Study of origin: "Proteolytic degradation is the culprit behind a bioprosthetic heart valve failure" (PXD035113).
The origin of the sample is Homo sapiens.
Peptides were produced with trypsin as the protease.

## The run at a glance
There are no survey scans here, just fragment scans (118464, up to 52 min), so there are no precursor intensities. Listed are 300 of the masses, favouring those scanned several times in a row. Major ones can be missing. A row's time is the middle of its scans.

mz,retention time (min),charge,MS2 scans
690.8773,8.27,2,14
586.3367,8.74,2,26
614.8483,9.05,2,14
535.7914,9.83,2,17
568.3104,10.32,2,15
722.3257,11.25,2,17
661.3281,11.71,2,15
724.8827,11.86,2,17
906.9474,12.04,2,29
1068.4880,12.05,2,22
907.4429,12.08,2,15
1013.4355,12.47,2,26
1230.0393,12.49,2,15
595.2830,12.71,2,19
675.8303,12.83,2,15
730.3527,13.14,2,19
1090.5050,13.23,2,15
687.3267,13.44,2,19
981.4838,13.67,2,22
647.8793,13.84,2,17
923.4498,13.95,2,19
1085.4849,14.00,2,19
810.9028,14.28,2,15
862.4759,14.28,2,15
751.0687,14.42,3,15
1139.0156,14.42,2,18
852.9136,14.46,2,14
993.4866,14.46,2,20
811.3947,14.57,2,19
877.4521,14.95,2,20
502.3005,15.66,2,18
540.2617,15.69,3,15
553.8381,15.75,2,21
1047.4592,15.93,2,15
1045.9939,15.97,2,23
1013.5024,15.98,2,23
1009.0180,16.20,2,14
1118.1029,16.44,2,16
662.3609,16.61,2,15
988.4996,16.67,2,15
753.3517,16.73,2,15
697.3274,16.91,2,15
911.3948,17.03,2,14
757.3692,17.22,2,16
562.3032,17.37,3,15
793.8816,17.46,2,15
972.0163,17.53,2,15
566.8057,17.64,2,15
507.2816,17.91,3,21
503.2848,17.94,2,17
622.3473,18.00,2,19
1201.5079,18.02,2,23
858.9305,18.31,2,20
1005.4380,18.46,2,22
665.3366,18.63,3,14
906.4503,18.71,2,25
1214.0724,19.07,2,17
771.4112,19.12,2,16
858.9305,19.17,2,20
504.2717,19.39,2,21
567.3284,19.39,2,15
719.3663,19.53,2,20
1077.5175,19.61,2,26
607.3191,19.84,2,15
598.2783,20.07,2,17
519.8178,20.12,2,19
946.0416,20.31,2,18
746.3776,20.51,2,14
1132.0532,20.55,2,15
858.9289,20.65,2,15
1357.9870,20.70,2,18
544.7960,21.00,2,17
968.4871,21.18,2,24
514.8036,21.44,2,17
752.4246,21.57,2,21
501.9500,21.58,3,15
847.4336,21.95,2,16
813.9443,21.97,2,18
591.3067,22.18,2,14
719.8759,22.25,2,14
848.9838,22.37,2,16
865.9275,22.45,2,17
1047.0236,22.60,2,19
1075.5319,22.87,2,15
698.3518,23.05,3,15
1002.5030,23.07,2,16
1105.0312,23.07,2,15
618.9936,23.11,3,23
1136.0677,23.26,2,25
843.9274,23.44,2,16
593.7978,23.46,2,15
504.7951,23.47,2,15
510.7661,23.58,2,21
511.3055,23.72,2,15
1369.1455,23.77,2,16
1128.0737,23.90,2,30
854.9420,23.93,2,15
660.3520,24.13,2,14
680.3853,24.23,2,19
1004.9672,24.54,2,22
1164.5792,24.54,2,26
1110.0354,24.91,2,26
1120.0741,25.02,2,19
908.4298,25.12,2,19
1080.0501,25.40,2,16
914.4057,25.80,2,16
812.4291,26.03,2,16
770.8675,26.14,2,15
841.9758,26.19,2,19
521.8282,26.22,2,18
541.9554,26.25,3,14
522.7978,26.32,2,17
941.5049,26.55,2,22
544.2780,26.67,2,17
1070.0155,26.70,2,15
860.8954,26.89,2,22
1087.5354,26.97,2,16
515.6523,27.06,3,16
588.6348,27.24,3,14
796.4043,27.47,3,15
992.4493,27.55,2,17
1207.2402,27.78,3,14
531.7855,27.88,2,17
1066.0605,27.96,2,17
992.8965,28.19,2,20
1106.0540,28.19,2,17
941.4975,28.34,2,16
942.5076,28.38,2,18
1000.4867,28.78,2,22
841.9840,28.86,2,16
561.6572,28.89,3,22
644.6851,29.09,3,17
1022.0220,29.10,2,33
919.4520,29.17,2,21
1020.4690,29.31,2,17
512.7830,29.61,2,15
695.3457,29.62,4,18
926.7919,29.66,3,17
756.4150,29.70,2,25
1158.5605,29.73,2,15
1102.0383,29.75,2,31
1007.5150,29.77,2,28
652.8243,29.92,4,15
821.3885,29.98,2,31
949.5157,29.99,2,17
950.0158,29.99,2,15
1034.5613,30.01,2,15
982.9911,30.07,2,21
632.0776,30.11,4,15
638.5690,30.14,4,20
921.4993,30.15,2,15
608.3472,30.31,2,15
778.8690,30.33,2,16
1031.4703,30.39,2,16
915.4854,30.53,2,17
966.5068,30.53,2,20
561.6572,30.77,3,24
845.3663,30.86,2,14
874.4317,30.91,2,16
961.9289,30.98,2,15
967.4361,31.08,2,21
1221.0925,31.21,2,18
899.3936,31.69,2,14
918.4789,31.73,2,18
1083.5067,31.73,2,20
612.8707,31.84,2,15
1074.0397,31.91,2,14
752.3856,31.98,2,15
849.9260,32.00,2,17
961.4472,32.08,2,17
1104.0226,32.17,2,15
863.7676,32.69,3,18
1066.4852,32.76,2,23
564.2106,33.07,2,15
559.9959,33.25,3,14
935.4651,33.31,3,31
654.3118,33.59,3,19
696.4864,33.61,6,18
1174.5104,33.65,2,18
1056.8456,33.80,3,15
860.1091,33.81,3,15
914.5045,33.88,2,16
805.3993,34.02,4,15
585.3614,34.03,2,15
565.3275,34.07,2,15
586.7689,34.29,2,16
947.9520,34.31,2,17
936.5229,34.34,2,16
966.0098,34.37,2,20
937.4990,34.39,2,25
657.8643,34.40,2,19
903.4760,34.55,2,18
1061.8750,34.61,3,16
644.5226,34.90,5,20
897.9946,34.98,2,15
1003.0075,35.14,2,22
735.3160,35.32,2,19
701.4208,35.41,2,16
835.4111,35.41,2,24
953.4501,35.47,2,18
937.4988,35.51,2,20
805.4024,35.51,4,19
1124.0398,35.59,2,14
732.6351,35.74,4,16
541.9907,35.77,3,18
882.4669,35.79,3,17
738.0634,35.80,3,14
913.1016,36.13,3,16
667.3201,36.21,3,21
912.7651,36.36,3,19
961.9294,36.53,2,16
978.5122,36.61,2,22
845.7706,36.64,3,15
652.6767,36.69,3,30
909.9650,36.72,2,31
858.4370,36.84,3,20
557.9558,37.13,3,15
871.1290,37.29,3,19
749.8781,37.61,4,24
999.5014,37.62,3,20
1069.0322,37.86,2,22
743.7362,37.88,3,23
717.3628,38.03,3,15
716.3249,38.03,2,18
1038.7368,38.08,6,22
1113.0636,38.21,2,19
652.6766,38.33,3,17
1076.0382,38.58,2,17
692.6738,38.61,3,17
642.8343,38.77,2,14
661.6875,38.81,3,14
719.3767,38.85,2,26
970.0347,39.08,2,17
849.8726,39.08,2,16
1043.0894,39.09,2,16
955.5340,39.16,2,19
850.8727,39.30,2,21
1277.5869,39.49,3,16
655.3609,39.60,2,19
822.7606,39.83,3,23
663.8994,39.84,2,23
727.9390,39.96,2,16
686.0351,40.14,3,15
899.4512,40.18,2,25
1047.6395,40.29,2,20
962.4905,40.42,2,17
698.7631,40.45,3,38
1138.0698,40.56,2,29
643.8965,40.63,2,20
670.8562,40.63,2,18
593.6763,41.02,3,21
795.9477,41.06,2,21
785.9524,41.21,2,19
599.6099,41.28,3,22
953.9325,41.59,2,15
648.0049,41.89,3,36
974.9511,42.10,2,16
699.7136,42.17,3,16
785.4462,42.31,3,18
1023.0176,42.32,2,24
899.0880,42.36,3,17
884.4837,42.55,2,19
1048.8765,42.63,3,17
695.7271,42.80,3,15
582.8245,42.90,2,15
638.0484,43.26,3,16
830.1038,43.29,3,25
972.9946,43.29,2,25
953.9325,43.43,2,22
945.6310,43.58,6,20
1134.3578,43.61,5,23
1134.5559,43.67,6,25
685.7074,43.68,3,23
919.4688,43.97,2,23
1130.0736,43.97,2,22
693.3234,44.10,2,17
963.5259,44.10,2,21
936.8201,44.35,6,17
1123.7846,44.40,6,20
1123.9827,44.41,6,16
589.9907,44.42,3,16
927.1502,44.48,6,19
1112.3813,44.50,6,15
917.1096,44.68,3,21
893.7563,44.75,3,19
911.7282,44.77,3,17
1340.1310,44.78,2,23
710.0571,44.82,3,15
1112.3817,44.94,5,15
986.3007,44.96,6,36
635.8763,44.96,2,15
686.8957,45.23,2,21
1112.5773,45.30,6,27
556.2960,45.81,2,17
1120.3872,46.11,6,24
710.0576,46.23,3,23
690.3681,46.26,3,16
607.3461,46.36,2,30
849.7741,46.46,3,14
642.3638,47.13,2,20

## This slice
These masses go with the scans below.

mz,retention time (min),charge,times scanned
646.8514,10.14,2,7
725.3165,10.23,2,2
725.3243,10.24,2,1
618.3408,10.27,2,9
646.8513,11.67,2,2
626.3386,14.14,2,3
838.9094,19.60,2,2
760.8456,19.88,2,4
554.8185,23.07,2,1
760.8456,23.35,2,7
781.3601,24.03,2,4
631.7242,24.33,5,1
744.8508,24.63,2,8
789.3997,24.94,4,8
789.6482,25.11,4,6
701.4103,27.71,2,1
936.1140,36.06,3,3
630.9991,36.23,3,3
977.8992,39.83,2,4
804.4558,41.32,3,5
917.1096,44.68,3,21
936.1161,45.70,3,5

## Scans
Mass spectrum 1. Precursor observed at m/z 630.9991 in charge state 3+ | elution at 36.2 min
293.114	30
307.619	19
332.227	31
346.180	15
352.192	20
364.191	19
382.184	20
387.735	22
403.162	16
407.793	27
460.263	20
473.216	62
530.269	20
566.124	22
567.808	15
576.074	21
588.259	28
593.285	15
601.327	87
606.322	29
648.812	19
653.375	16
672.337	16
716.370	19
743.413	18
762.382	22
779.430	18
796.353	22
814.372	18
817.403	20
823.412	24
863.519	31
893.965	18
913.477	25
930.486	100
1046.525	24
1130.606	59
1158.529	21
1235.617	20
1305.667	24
Peptide: NIQEYLSILTDPDGKGK, 90%
Fragment assignments: y3 (332.227); y6 (601.327); y7 (716.370); y8 (817.403); y15-H2O^2+ (823.412); y9-NH3 (913.477); y9 (930.486); y11 (1130.606)

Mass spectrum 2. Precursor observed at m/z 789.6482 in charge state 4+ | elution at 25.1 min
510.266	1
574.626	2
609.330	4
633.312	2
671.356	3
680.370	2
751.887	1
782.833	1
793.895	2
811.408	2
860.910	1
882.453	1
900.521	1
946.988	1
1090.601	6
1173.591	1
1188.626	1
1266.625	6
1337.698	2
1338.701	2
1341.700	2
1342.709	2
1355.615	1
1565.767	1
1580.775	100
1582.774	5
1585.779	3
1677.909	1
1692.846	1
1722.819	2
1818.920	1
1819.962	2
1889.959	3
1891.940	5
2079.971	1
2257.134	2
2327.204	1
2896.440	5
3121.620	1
Peptide: FLQEQGHRAEATTLHVAPQ(deam)GTAMAVSTFR, 55%; alternatively FLQEQGHRAEATTLHVAPQGTAMAVSTFR selected as M+1, 30%; alternatively other, 15%
Either deamidation, or the instrument picked a heavier isotope.
Fragment assignments under the best match: y4 (510.266); y5 (609.330); y6 (680.370); y7 (811.408); y8 (882.453); y12 (1266.625); b14-NH3 (1565.767); b14 (1582.774); b16 (1818.920); b17 (1889.959); b21-NH3 (2257.134)

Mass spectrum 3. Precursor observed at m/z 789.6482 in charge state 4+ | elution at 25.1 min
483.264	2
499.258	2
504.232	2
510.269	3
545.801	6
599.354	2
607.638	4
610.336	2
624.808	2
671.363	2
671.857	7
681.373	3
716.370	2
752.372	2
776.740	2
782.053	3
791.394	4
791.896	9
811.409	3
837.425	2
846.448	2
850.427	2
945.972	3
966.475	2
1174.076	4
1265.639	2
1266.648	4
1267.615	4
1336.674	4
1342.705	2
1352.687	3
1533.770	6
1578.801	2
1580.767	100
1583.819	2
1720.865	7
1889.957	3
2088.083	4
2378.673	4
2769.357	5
Peptide: FLQEQGHRAEATTLHVAPQGTAMAVSTFR selected as M+1, 75%; alternatively other, 25%
Fragment assignments: y4 (510.269); y12-NH3^2+ (624.808); b22^3+ (782.053); b14^2+ (791.896); y7 (811.409); y9-NH3 (966.475); y12 (1265.639); y12 M+1 (1266.648); b11 (1267.615); y13 (1336.674); b17 (1889.957); y20 (2088.083)

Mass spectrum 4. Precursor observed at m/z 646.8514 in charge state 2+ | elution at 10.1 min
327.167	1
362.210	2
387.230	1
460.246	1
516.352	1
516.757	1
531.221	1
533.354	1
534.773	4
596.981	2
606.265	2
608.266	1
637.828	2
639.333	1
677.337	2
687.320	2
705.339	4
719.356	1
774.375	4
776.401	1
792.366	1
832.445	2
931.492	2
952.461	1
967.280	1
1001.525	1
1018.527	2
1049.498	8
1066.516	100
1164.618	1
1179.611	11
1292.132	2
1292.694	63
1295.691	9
Peptide: LLPH(cam)ANEVSQK, 40%; alternatively LLPHANE(cam)VSQK, 5%; alternatively other, 55%
The fragments leave the site open.
Fragment assignments under the best match: y3 (362.210); internal-PH(cam)ANE (606.265); y6-NH3 (687.320); b7 (832.445); b8 (931.492); y8-NH3 (952.461); b9-NH3 (1001.525); b9 (1018.527); y9-NH3 (1049.498); y9 (1066.516); y10 (1179.611); precursor (1292.694)

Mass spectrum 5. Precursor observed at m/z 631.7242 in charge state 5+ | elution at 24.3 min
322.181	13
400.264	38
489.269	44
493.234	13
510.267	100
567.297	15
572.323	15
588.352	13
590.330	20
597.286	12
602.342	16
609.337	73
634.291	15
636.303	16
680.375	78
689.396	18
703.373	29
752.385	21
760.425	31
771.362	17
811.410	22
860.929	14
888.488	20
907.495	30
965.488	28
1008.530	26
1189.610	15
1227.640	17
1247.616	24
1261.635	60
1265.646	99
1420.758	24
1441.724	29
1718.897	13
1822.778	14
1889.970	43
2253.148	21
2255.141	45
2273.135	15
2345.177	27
Peptide: FLQEQGHRAEATTLHVAPQGTAMAVSTFR, 90%
Fragment assignments: y2 (322.181); y4-NH3 (493.234); y4 (510.267); y5 (609.337); y6 (680.375); y7 (811.410); y27^3+ (965.488); y12-H2O (1247.616); y12 (1265.646); b17 (1889.970); b21-H2O (2255.141); b21 (2273.135)

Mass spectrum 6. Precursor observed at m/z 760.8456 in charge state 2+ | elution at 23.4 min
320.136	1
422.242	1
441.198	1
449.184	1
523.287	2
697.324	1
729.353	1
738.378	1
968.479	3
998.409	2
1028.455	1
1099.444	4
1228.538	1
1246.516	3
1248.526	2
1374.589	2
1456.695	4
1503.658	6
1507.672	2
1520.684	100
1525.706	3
Peptide: M(diox)REWFSETFQK, 40%; alternatively other, 60%
Fragment assignments: b2 (320.136); y3 (422.242); b3 (449.184); y4 (523.287); b7 (998.409); b8 (1099.444); b9 (1246.516); b10 (1374.589); precursor (1520.684)

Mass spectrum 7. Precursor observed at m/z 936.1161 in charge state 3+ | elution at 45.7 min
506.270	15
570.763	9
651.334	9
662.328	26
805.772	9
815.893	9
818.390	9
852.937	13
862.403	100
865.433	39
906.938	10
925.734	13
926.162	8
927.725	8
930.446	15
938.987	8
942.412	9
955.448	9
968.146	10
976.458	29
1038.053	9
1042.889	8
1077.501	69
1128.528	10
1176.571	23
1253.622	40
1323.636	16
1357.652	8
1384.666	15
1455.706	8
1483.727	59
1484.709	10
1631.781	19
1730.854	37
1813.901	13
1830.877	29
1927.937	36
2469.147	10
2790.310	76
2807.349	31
Peptide: YFK(cam)PGMPFDLMVFVTNPDGSPAYR, 15%; alternatively YFKPGM(cam)PFDLMVFVTNPDGSPAYR, 10%; alternatively YFKPGMPFD(cam)LMVFVTNPDGSPAYR, 5%; alternatively other, 70%
The fragments leave the site open.
Fragment assignments under the best match: y4 (506.270); b9^2+ (570.763); y12^2+ (662.328); b13^2+ (815.893); y8 (862.403); b14^2+ (865.433); b15-H2O^2+ (906.938); precursor-NH3^3+ (930.446); y9 (976.458); y10 (1077.501); y11 (1176.571); b10 (1253.622); y12 (1323.636); b11 (1384.666); b12 (1483.727); b15-NH3 (1813.901); b15 (1830.877); b16-NH3 (1927.937); b22 (2469.147)

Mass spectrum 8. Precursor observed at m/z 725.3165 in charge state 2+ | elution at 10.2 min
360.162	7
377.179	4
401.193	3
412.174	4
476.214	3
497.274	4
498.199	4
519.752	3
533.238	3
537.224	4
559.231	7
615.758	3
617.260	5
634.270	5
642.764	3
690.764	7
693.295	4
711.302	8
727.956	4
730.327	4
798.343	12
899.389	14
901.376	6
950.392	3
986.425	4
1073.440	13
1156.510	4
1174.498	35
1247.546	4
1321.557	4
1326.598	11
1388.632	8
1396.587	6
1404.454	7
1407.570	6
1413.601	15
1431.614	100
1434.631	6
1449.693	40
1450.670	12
Peptide: QFTSSTSYNRGDS, 99%
Fragment assignments: b3-NH3 (360.162); b3 (377.179); b5-H2O (533.238); y10^2+ (537.224); b6-H2O (634.270); y6-H2O (693.295); y6 (711.302); y7 (798.343); y8 (899.389); y9 (986.425); y10 (1073.440); y11 (1174.498); y12 (1321.557)

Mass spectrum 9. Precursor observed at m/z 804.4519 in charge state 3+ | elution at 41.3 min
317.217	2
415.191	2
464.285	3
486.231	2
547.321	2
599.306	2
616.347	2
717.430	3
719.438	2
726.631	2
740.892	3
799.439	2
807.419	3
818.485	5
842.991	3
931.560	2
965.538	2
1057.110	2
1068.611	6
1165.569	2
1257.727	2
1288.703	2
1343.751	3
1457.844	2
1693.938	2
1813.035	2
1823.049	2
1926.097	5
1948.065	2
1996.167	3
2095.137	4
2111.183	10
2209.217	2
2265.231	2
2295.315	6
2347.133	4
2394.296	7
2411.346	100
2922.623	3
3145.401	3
Peptide: (cam)-DKNALQNIILYHLTPGVFIGK, 65%; alternatively DK(cam)NALQNIILYHLTPGVFIGK, 5%; alternatively other, 30%
The fragments leave the site open.
Fragment assignments under the best match: y3 (317.217); b3 (415.191); y4 (464.285); b4 (486.231); b5 (599.306); y11^2+ (616.347); y7 (717.430); b12^2+ (740.892); y8 (818.485); y15^2+ (842.991); y9 (931.560); b17-H2O^2+ (965.538); y10 (1068.611); b11 (1343.751); y13 (1457.844); y16 (1813.035); y17 (1926.097); b17 (1948.065); b18 (2095.137); y19 (2111.183); b20 (2265.231); precursor (2411.346)

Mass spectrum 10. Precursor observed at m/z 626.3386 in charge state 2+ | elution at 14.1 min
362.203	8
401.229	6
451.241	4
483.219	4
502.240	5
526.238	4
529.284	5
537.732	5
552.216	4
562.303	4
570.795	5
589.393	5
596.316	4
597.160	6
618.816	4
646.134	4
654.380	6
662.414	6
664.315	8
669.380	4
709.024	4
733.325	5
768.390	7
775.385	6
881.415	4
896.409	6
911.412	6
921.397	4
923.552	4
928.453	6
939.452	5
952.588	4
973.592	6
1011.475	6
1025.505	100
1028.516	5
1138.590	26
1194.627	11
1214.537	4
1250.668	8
Peptide: LLPH(ox)ANEVSQK, 65%; alternatively LLP(ox)HANEVSQK, 5%; alternatively other, 30%
The fragments leave the site open.
Fragment assignments under the best match: y3 (362.203); y8 (928.453); y9 (1025.505); y10 (1138.590)

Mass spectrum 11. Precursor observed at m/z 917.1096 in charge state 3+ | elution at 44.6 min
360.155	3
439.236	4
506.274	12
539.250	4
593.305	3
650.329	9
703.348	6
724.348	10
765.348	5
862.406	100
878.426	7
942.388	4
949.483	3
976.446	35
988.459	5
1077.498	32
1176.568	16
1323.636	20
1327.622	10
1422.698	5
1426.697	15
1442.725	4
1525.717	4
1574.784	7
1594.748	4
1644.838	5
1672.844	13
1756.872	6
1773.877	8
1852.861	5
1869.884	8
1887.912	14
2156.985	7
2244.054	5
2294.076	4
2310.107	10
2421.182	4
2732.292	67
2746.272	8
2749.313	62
Peptide: YFKPGMPFDLMVFVTNPDGSPAYR, 99%
Fragment assignments: internal-PFD (360.155); b3 (439.236); y4 (506.274); y10^2+ (539.250); b5 (593.305); y6 (650.329); y13-NH3^2+ (703.348); b6 (724.348); y7 (765.348); y8 (862.406); b15-H2O^2+ (878.426); y9 (976.446); y10 (1077.498); y11 (1176.568); y12 (1323.636); b11 (1327.622); y13 (1422.698); b12 (1426.697); a14 (1644.838); b14 (1672.844); b15-NH3 (1756.872); b15 (1773.877); b16-H2O (1869.884); b16 (1887.912); b19 (2156.985); b20 (2244.054); y21-NH3 (2294.076); y22-H2O (2421.182); precursor (2749.313)

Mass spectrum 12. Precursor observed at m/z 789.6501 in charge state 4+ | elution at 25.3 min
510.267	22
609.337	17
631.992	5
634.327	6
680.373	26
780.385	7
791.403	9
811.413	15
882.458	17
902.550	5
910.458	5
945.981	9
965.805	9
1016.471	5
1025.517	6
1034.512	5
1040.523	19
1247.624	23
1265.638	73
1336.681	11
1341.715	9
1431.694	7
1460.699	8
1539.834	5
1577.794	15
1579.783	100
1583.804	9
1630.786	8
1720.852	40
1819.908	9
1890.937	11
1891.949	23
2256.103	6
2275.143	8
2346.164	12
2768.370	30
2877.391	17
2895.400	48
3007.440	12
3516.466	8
Peptide: FLQEQ(deam)GHRAEATTLHVAPQGTAMAVSTFR, 45%; alternatively FLQ(deam)EQGHRAEATTLHVAPQGTAMAVSTFR, 35%; alternatively other, 20%
The fragments leave the site open.
Fragment assignments under the best match: y4 (510.267); y5 (609.337); y6 (680.373); y7 (811.413); y8 (882.458); b16^2+ (910.458); b17^2+ (945.981); y27^3+ (965.805); y10 (1040.523); y12-H2O (1247.624); y12 (1265.638); y13 (1336.681); b14 (1583.804); b15 (1720.852); b16 (1819.908); b17 (1890.937); b17 M+1 (1891.949); b21-H2O (2256.103); y27-H2O (2877.391); y27 (2895.400)

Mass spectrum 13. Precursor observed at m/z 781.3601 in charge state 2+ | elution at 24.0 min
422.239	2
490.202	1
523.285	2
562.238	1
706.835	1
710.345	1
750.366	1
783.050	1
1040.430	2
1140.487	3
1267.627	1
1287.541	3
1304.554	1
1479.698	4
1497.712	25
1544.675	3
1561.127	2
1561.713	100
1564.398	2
Peptide: (cam)-M(ox)REWFSETFQK, 30%; alternatively M(ox)RE(cam)WFSETFQK, 5%; alternatively other, 65%
The fragments leave the site open.
Fragment assignments under the best match: y3 (422.239); b3 (490.202); y4 (523.285); b8 (1140.487); b9 (1287.541); precursor (1561.713)

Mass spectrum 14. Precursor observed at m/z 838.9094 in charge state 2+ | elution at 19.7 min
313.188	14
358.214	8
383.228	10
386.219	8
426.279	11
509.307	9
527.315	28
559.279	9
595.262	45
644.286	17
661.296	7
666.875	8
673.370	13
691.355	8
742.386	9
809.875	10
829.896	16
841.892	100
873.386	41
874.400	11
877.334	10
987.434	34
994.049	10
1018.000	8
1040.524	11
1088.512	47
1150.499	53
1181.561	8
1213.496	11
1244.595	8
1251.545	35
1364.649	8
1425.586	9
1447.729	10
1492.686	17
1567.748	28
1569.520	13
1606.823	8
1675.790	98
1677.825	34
Peptide: AIQLTYNPDESSKPN, 99%
Fragment assignments: b3 (313.188); y3 (358.214); b4 (426.279); b5-H2O (509.307); b5 (527.315); y6-NH3 (644.286); precursor-H2O^2+ (829.896); y8 (873.386); y9 (987.434); y10 (1150.499); y11 (1251.545); y12 (1364.649); b13 (1447.729); y13 (1492.686)

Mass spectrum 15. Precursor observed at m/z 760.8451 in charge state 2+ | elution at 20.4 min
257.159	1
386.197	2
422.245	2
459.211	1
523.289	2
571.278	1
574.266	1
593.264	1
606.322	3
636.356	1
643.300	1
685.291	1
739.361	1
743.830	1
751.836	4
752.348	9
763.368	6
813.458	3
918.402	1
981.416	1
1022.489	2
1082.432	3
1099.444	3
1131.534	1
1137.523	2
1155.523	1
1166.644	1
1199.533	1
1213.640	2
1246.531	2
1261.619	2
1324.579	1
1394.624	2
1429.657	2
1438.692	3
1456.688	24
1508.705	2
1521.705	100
Peptide: M(diox)REWFSETFQK, 20%; alternatively MREW(diox)FSETFQK, 15%; alternatively other, 65%
The fragments leave the site open.
Fragment assignments under the best match: y3 (422.245); y4 (523.289); y6 (739.361); precursor-H2O^2+ (751.836); b8-NH3 (1082.432); b8 (1099.444); b9 (1246.531)

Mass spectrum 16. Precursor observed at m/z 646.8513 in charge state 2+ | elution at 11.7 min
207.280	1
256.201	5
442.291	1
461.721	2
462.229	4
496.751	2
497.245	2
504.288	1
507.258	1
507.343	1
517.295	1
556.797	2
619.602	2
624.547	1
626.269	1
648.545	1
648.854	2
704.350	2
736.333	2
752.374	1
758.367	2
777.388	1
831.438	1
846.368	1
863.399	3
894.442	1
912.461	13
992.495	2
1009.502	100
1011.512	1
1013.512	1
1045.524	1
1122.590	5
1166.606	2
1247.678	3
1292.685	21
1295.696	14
Peptide: (cam)-LLPHANEVSQK, 40%; alternatively other, 60%
Fragment assignments: a2 (256.201); y9-NH3^2+ (496.751); y6 (704.350); y7-NH3 (758.367); y8-H2O (894.442); y8 (912.461); y9-NH3 (992.495); y9 (1009.502); y10 (1122.590)

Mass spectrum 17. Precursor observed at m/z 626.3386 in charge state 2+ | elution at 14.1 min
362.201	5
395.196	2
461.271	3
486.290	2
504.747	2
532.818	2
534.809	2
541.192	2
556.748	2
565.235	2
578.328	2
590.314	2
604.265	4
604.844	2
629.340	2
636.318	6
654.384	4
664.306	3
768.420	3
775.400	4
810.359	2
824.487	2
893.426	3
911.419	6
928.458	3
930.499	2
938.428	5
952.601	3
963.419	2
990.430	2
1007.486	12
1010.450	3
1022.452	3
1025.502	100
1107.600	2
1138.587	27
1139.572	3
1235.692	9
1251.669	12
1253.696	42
Peptide: LLPH(ox)ANEVSQK, 65%; alternatively LLP(ox)HANEVSQK, 10%; alternatively other, 25%
The fragments leave the site open.
Fragment assignments under the best match: y3 (362.201); y4 (461.271); y9-NH3^2+ (504.747); internal-PH(ox)ANE (565.235); y5 (590.314); internal-PH(ox)ANEV (664.306); y7 (775.400); y8-NH3 (911.419); y8 (928.458); y9-H2O (1007.486); y9 (1025.502); y10 (1138.587); precursor (1251.669)

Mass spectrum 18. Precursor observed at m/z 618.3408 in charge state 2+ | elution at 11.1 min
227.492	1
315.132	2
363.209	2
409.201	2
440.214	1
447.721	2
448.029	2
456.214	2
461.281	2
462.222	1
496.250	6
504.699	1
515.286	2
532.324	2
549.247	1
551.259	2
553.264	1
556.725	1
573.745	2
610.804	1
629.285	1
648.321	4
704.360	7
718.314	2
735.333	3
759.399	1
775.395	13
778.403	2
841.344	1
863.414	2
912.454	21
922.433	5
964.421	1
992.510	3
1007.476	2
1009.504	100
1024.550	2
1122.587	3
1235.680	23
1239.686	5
Peptide: LLPHANEVSQK, 99%
Fragment assignments: internal-ANE (315.132); y8-H2O^2+ (447.721); b4 (461.281); y9-H2O^2+ (496.250); b5 (532.324); y6 (704.360); b7 (775.395); y8 (912.454); y9 (1009.504); y10 (1122.587); precursor (1235.680)

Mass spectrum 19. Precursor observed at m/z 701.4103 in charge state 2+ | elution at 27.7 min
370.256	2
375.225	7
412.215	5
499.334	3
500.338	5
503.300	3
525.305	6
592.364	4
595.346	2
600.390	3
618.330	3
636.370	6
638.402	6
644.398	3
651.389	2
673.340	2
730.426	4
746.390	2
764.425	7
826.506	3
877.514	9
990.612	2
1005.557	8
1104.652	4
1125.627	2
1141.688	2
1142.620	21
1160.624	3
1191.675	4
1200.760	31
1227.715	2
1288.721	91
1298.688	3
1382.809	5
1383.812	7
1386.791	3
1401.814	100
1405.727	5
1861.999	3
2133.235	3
Peptide: IPSVQINFKDLK, 99%
Fragment assignments: y3 (375.225); y8^2+ (503.300); b5 (525.305); y6 (764.425); y7 (877.514); y8 (1005.557); y9 (1104.652); b10 (1142.620); y10 (1191.675); y11 (1288.721); precursor (1401.814)

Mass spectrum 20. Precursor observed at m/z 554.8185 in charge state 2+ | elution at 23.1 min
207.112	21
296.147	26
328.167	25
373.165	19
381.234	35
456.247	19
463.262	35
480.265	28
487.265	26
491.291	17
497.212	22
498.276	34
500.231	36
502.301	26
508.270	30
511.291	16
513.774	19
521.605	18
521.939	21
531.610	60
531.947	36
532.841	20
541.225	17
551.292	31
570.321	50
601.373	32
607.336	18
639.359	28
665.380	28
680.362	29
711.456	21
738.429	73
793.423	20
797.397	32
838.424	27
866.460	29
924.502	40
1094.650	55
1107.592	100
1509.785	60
Peptide: IAWHVIRN(deam)V, 95%
Fragment assignments: y8^2+ (498.276); y4 (502.301); b4 (508.270); y5 (601.373); b5 (607.336); y6 (738.429); y7 (924.502)

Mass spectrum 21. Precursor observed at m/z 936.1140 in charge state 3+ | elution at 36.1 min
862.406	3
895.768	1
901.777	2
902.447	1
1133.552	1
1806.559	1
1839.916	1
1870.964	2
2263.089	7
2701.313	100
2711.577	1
Peptide: (cam)-YFKPGMPFDLMVFVTNPDGSPAYR, 20%; alternatively YFK(cam)PGMPFDLMVFVTNPDGSPAYR, 5%; alternatively other, 75%
The fragments leave the site open.
Fragment assignments under the best match: y8 (862.406)

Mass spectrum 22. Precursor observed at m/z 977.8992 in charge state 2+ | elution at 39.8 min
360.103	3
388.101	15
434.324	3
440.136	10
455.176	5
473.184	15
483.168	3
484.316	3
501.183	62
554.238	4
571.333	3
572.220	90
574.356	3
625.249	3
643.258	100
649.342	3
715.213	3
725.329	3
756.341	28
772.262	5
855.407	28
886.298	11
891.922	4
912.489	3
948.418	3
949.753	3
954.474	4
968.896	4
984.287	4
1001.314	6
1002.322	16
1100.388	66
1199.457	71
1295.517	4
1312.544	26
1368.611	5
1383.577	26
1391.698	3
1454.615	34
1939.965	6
Peptide: GEGPC(cam)AC(cam)PDC(cam)GRSFTQR, 60%; alternatively other, 40%
Fragment assignments: a5 (473.184); b5-H2O (483.168); b5 (501.183); b6 (572.220); precursor-H2O^2+ (968.896); y11 (1383.577); y12 (1454.615)

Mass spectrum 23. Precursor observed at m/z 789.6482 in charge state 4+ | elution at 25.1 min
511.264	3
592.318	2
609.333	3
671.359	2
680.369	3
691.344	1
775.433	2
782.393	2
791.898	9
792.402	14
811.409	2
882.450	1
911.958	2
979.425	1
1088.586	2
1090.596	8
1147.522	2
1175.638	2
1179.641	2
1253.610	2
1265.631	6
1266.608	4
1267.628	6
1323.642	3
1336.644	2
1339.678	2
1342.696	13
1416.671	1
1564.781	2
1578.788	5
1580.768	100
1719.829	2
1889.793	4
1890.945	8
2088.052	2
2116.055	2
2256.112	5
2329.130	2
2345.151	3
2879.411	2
Peptide: FLQEQ(deam)GHRAEATTLHVAPQGTAMAVSTFR, 25%; alternatively FLQ(deam)EQGHRAEATTLHVAPQGTAMAVSTFR, 20%; alternatively other, 55%
The fragments leave the site open.
Fragment assignments under the best match: y5-NH3 (592.318); y5 (609.333); y6 (680.369); b22^3+ (782.393); b14^2+ (792.402); y7 (811.409); y8 (882.450); y12 (1265.631); b25^2+ (1323.642); y13 (1336.644); b17 (1890.945); y20 (2088.052); b19 (2116.055); b21-H2O (2256.112); b22 (2345.151)

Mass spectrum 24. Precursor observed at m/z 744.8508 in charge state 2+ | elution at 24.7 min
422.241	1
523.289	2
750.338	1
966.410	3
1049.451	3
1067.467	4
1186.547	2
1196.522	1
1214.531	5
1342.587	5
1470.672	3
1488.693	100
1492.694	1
Peptide: MREWFSETFQK, 99%
Fragment assignments: y3 (422.241); y4 (523.289); b5 (750.338); b7 (966.410); b8-H2O (1049.451); b8 (1067.467); b9-H2O (1196.522); b9 (1214.531); b10 (1342.587); precursor (1488.693)

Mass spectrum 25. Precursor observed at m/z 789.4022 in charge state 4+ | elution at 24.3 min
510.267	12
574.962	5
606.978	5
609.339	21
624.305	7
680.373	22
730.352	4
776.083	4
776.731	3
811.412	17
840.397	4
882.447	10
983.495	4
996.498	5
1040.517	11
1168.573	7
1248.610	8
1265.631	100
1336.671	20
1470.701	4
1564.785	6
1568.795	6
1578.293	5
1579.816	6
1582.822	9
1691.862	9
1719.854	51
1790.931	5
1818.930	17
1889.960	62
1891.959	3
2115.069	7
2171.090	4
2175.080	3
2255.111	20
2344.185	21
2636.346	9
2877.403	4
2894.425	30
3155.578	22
The same neutral mass as scan 5, at another charge and at about the same time. Shared peaks include scan 5's b17, y4, y5, y6, y7 and y12.
Peptide: FLQEQGHRAEATTLHVAPQGTAMAVSTFR, 99%
Fragment assignments: y4 (510.267); b16^3+ (606.978); y5 (609.339); y6 (680.373); y7 (811.412); b7 (840.397); y8 (882.447); y9 (983.495); b8 (996.498); y10 (1040.517); y11 (1168.573); y12-NH3 (1248.610); y12 (1265.631); y13 (1336.671); b14-H2O (1564.785); a15 (1691.862); b15 (1719.854); a16 (1790.931); b16 (1818.930); b17 (1889.960); b19 (2115.069); b21-H2O (2255.111); b22 (2344.185); y27-NH3 (2877.403); y27 (2894.425)

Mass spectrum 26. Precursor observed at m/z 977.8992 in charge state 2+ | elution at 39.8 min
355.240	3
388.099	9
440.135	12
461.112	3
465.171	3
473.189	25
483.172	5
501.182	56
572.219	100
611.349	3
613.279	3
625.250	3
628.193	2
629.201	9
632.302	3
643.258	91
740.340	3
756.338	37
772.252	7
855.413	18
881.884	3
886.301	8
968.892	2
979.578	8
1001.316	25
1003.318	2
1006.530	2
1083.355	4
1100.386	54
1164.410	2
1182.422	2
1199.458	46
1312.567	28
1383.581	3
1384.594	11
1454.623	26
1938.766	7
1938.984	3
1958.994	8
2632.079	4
Peptide: GEGPC(cam)AC(cam)PDC(cam)GRSFTQR, 60%; alternatively other, 40%
Fragment assignments: b5-H2O (483.172); b5 (501.182); b6 (572.219); precursor-H2O^2+ (968.892); y11 (1383.581); y12 (1454.623)

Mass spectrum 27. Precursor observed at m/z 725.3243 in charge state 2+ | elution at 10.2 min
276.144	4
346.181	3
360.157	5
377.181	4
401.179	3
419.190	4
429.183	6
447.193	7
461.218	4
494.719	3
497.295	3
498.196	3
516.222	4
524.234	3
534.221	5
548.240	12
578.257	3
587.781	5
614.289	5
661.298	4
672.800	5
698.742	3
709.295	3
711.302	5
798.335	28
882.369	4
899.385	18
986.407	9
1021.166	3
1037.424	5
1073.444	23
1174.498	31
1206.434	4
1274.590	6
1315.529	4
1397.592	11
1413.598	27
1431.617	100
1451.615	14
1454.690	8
The same precursor as scan 8 and at about the same time. Recurring here: scan 8's b3, y6, y7, y8, y9, y10 and y11.
Peptide: QFTSSTSYNRGDS, 90%
Fragment assignments: b3-NH3 (360.157); b3 (377.181); b4-NH3 (447.193); b5-NH3 (534.221); y5 (548.240); b10-NH3^2+ (578.257); b12^2+ (672.800); y6 (711.302); y7 (798.335); y8-NH3 (882.369); y8 (899.385); y9 (986.407); y10 (1073.444); y11 (1174.498)

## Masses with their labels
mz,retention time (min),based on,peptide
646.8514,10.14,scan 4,LLPH(cam)ANEVSQK (only a guess)
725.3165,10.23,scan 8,QFTSSTSYNRGDS
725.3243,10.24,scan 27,QFTSSTSYNRGDS
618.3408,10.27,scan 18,LLPHANEVSQK
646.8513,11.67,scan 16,(cam)-LLPHANEVSQK (only a guess)
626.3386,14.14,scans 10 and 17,LLPH(ox)ANEVSQK (uncertain)
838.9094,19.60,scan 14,AIQLTYNPDESSKPN
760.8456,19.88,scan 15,M(diox)REWFSETFQK (only a guess)
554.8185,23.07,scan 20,IAWHVIRN(deam)V
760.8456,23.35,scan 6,M(diox)REWFSETFQK (only a guess)
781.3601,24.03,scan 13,(cam)-M(ox)REWFSETFQK (only a guess)
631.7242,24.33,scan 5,FLQEQGHRAEATTLHVAPQGTAMAVSTFR
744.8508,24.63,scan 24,MREWFSETFQK
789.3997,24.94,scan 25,FLQEQGHRAEATTLHVAPQGTAMAVSTFR
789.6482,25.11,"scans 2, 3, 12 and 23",FLQEQGHRAEATTLHVAPQGTAMAVSTFR selected as M+1 (uncertain)
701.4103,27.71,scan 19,IPSVQINFKDLK
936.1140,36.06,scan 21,(cam)-YFKPGMPFDLMVFVTNPDGSPAYR (only a guess)
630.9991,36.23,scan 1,NIQEYLSILTDPDGKGK
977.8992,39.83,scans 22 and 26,GEGPC(cam)AC(cam)PDC(cam)GRSFTQR (uncertain)
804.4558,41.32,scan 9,(cam)-DKNALQNIILYHLTPGVFIGK (uncertain)
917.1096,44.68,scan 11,YFKPGMPFDLMVFVTNPDGSPAYR
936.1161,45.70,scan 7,YFK(cam)PGMPFDLMVFVTNPDGSPAYR (only a guess)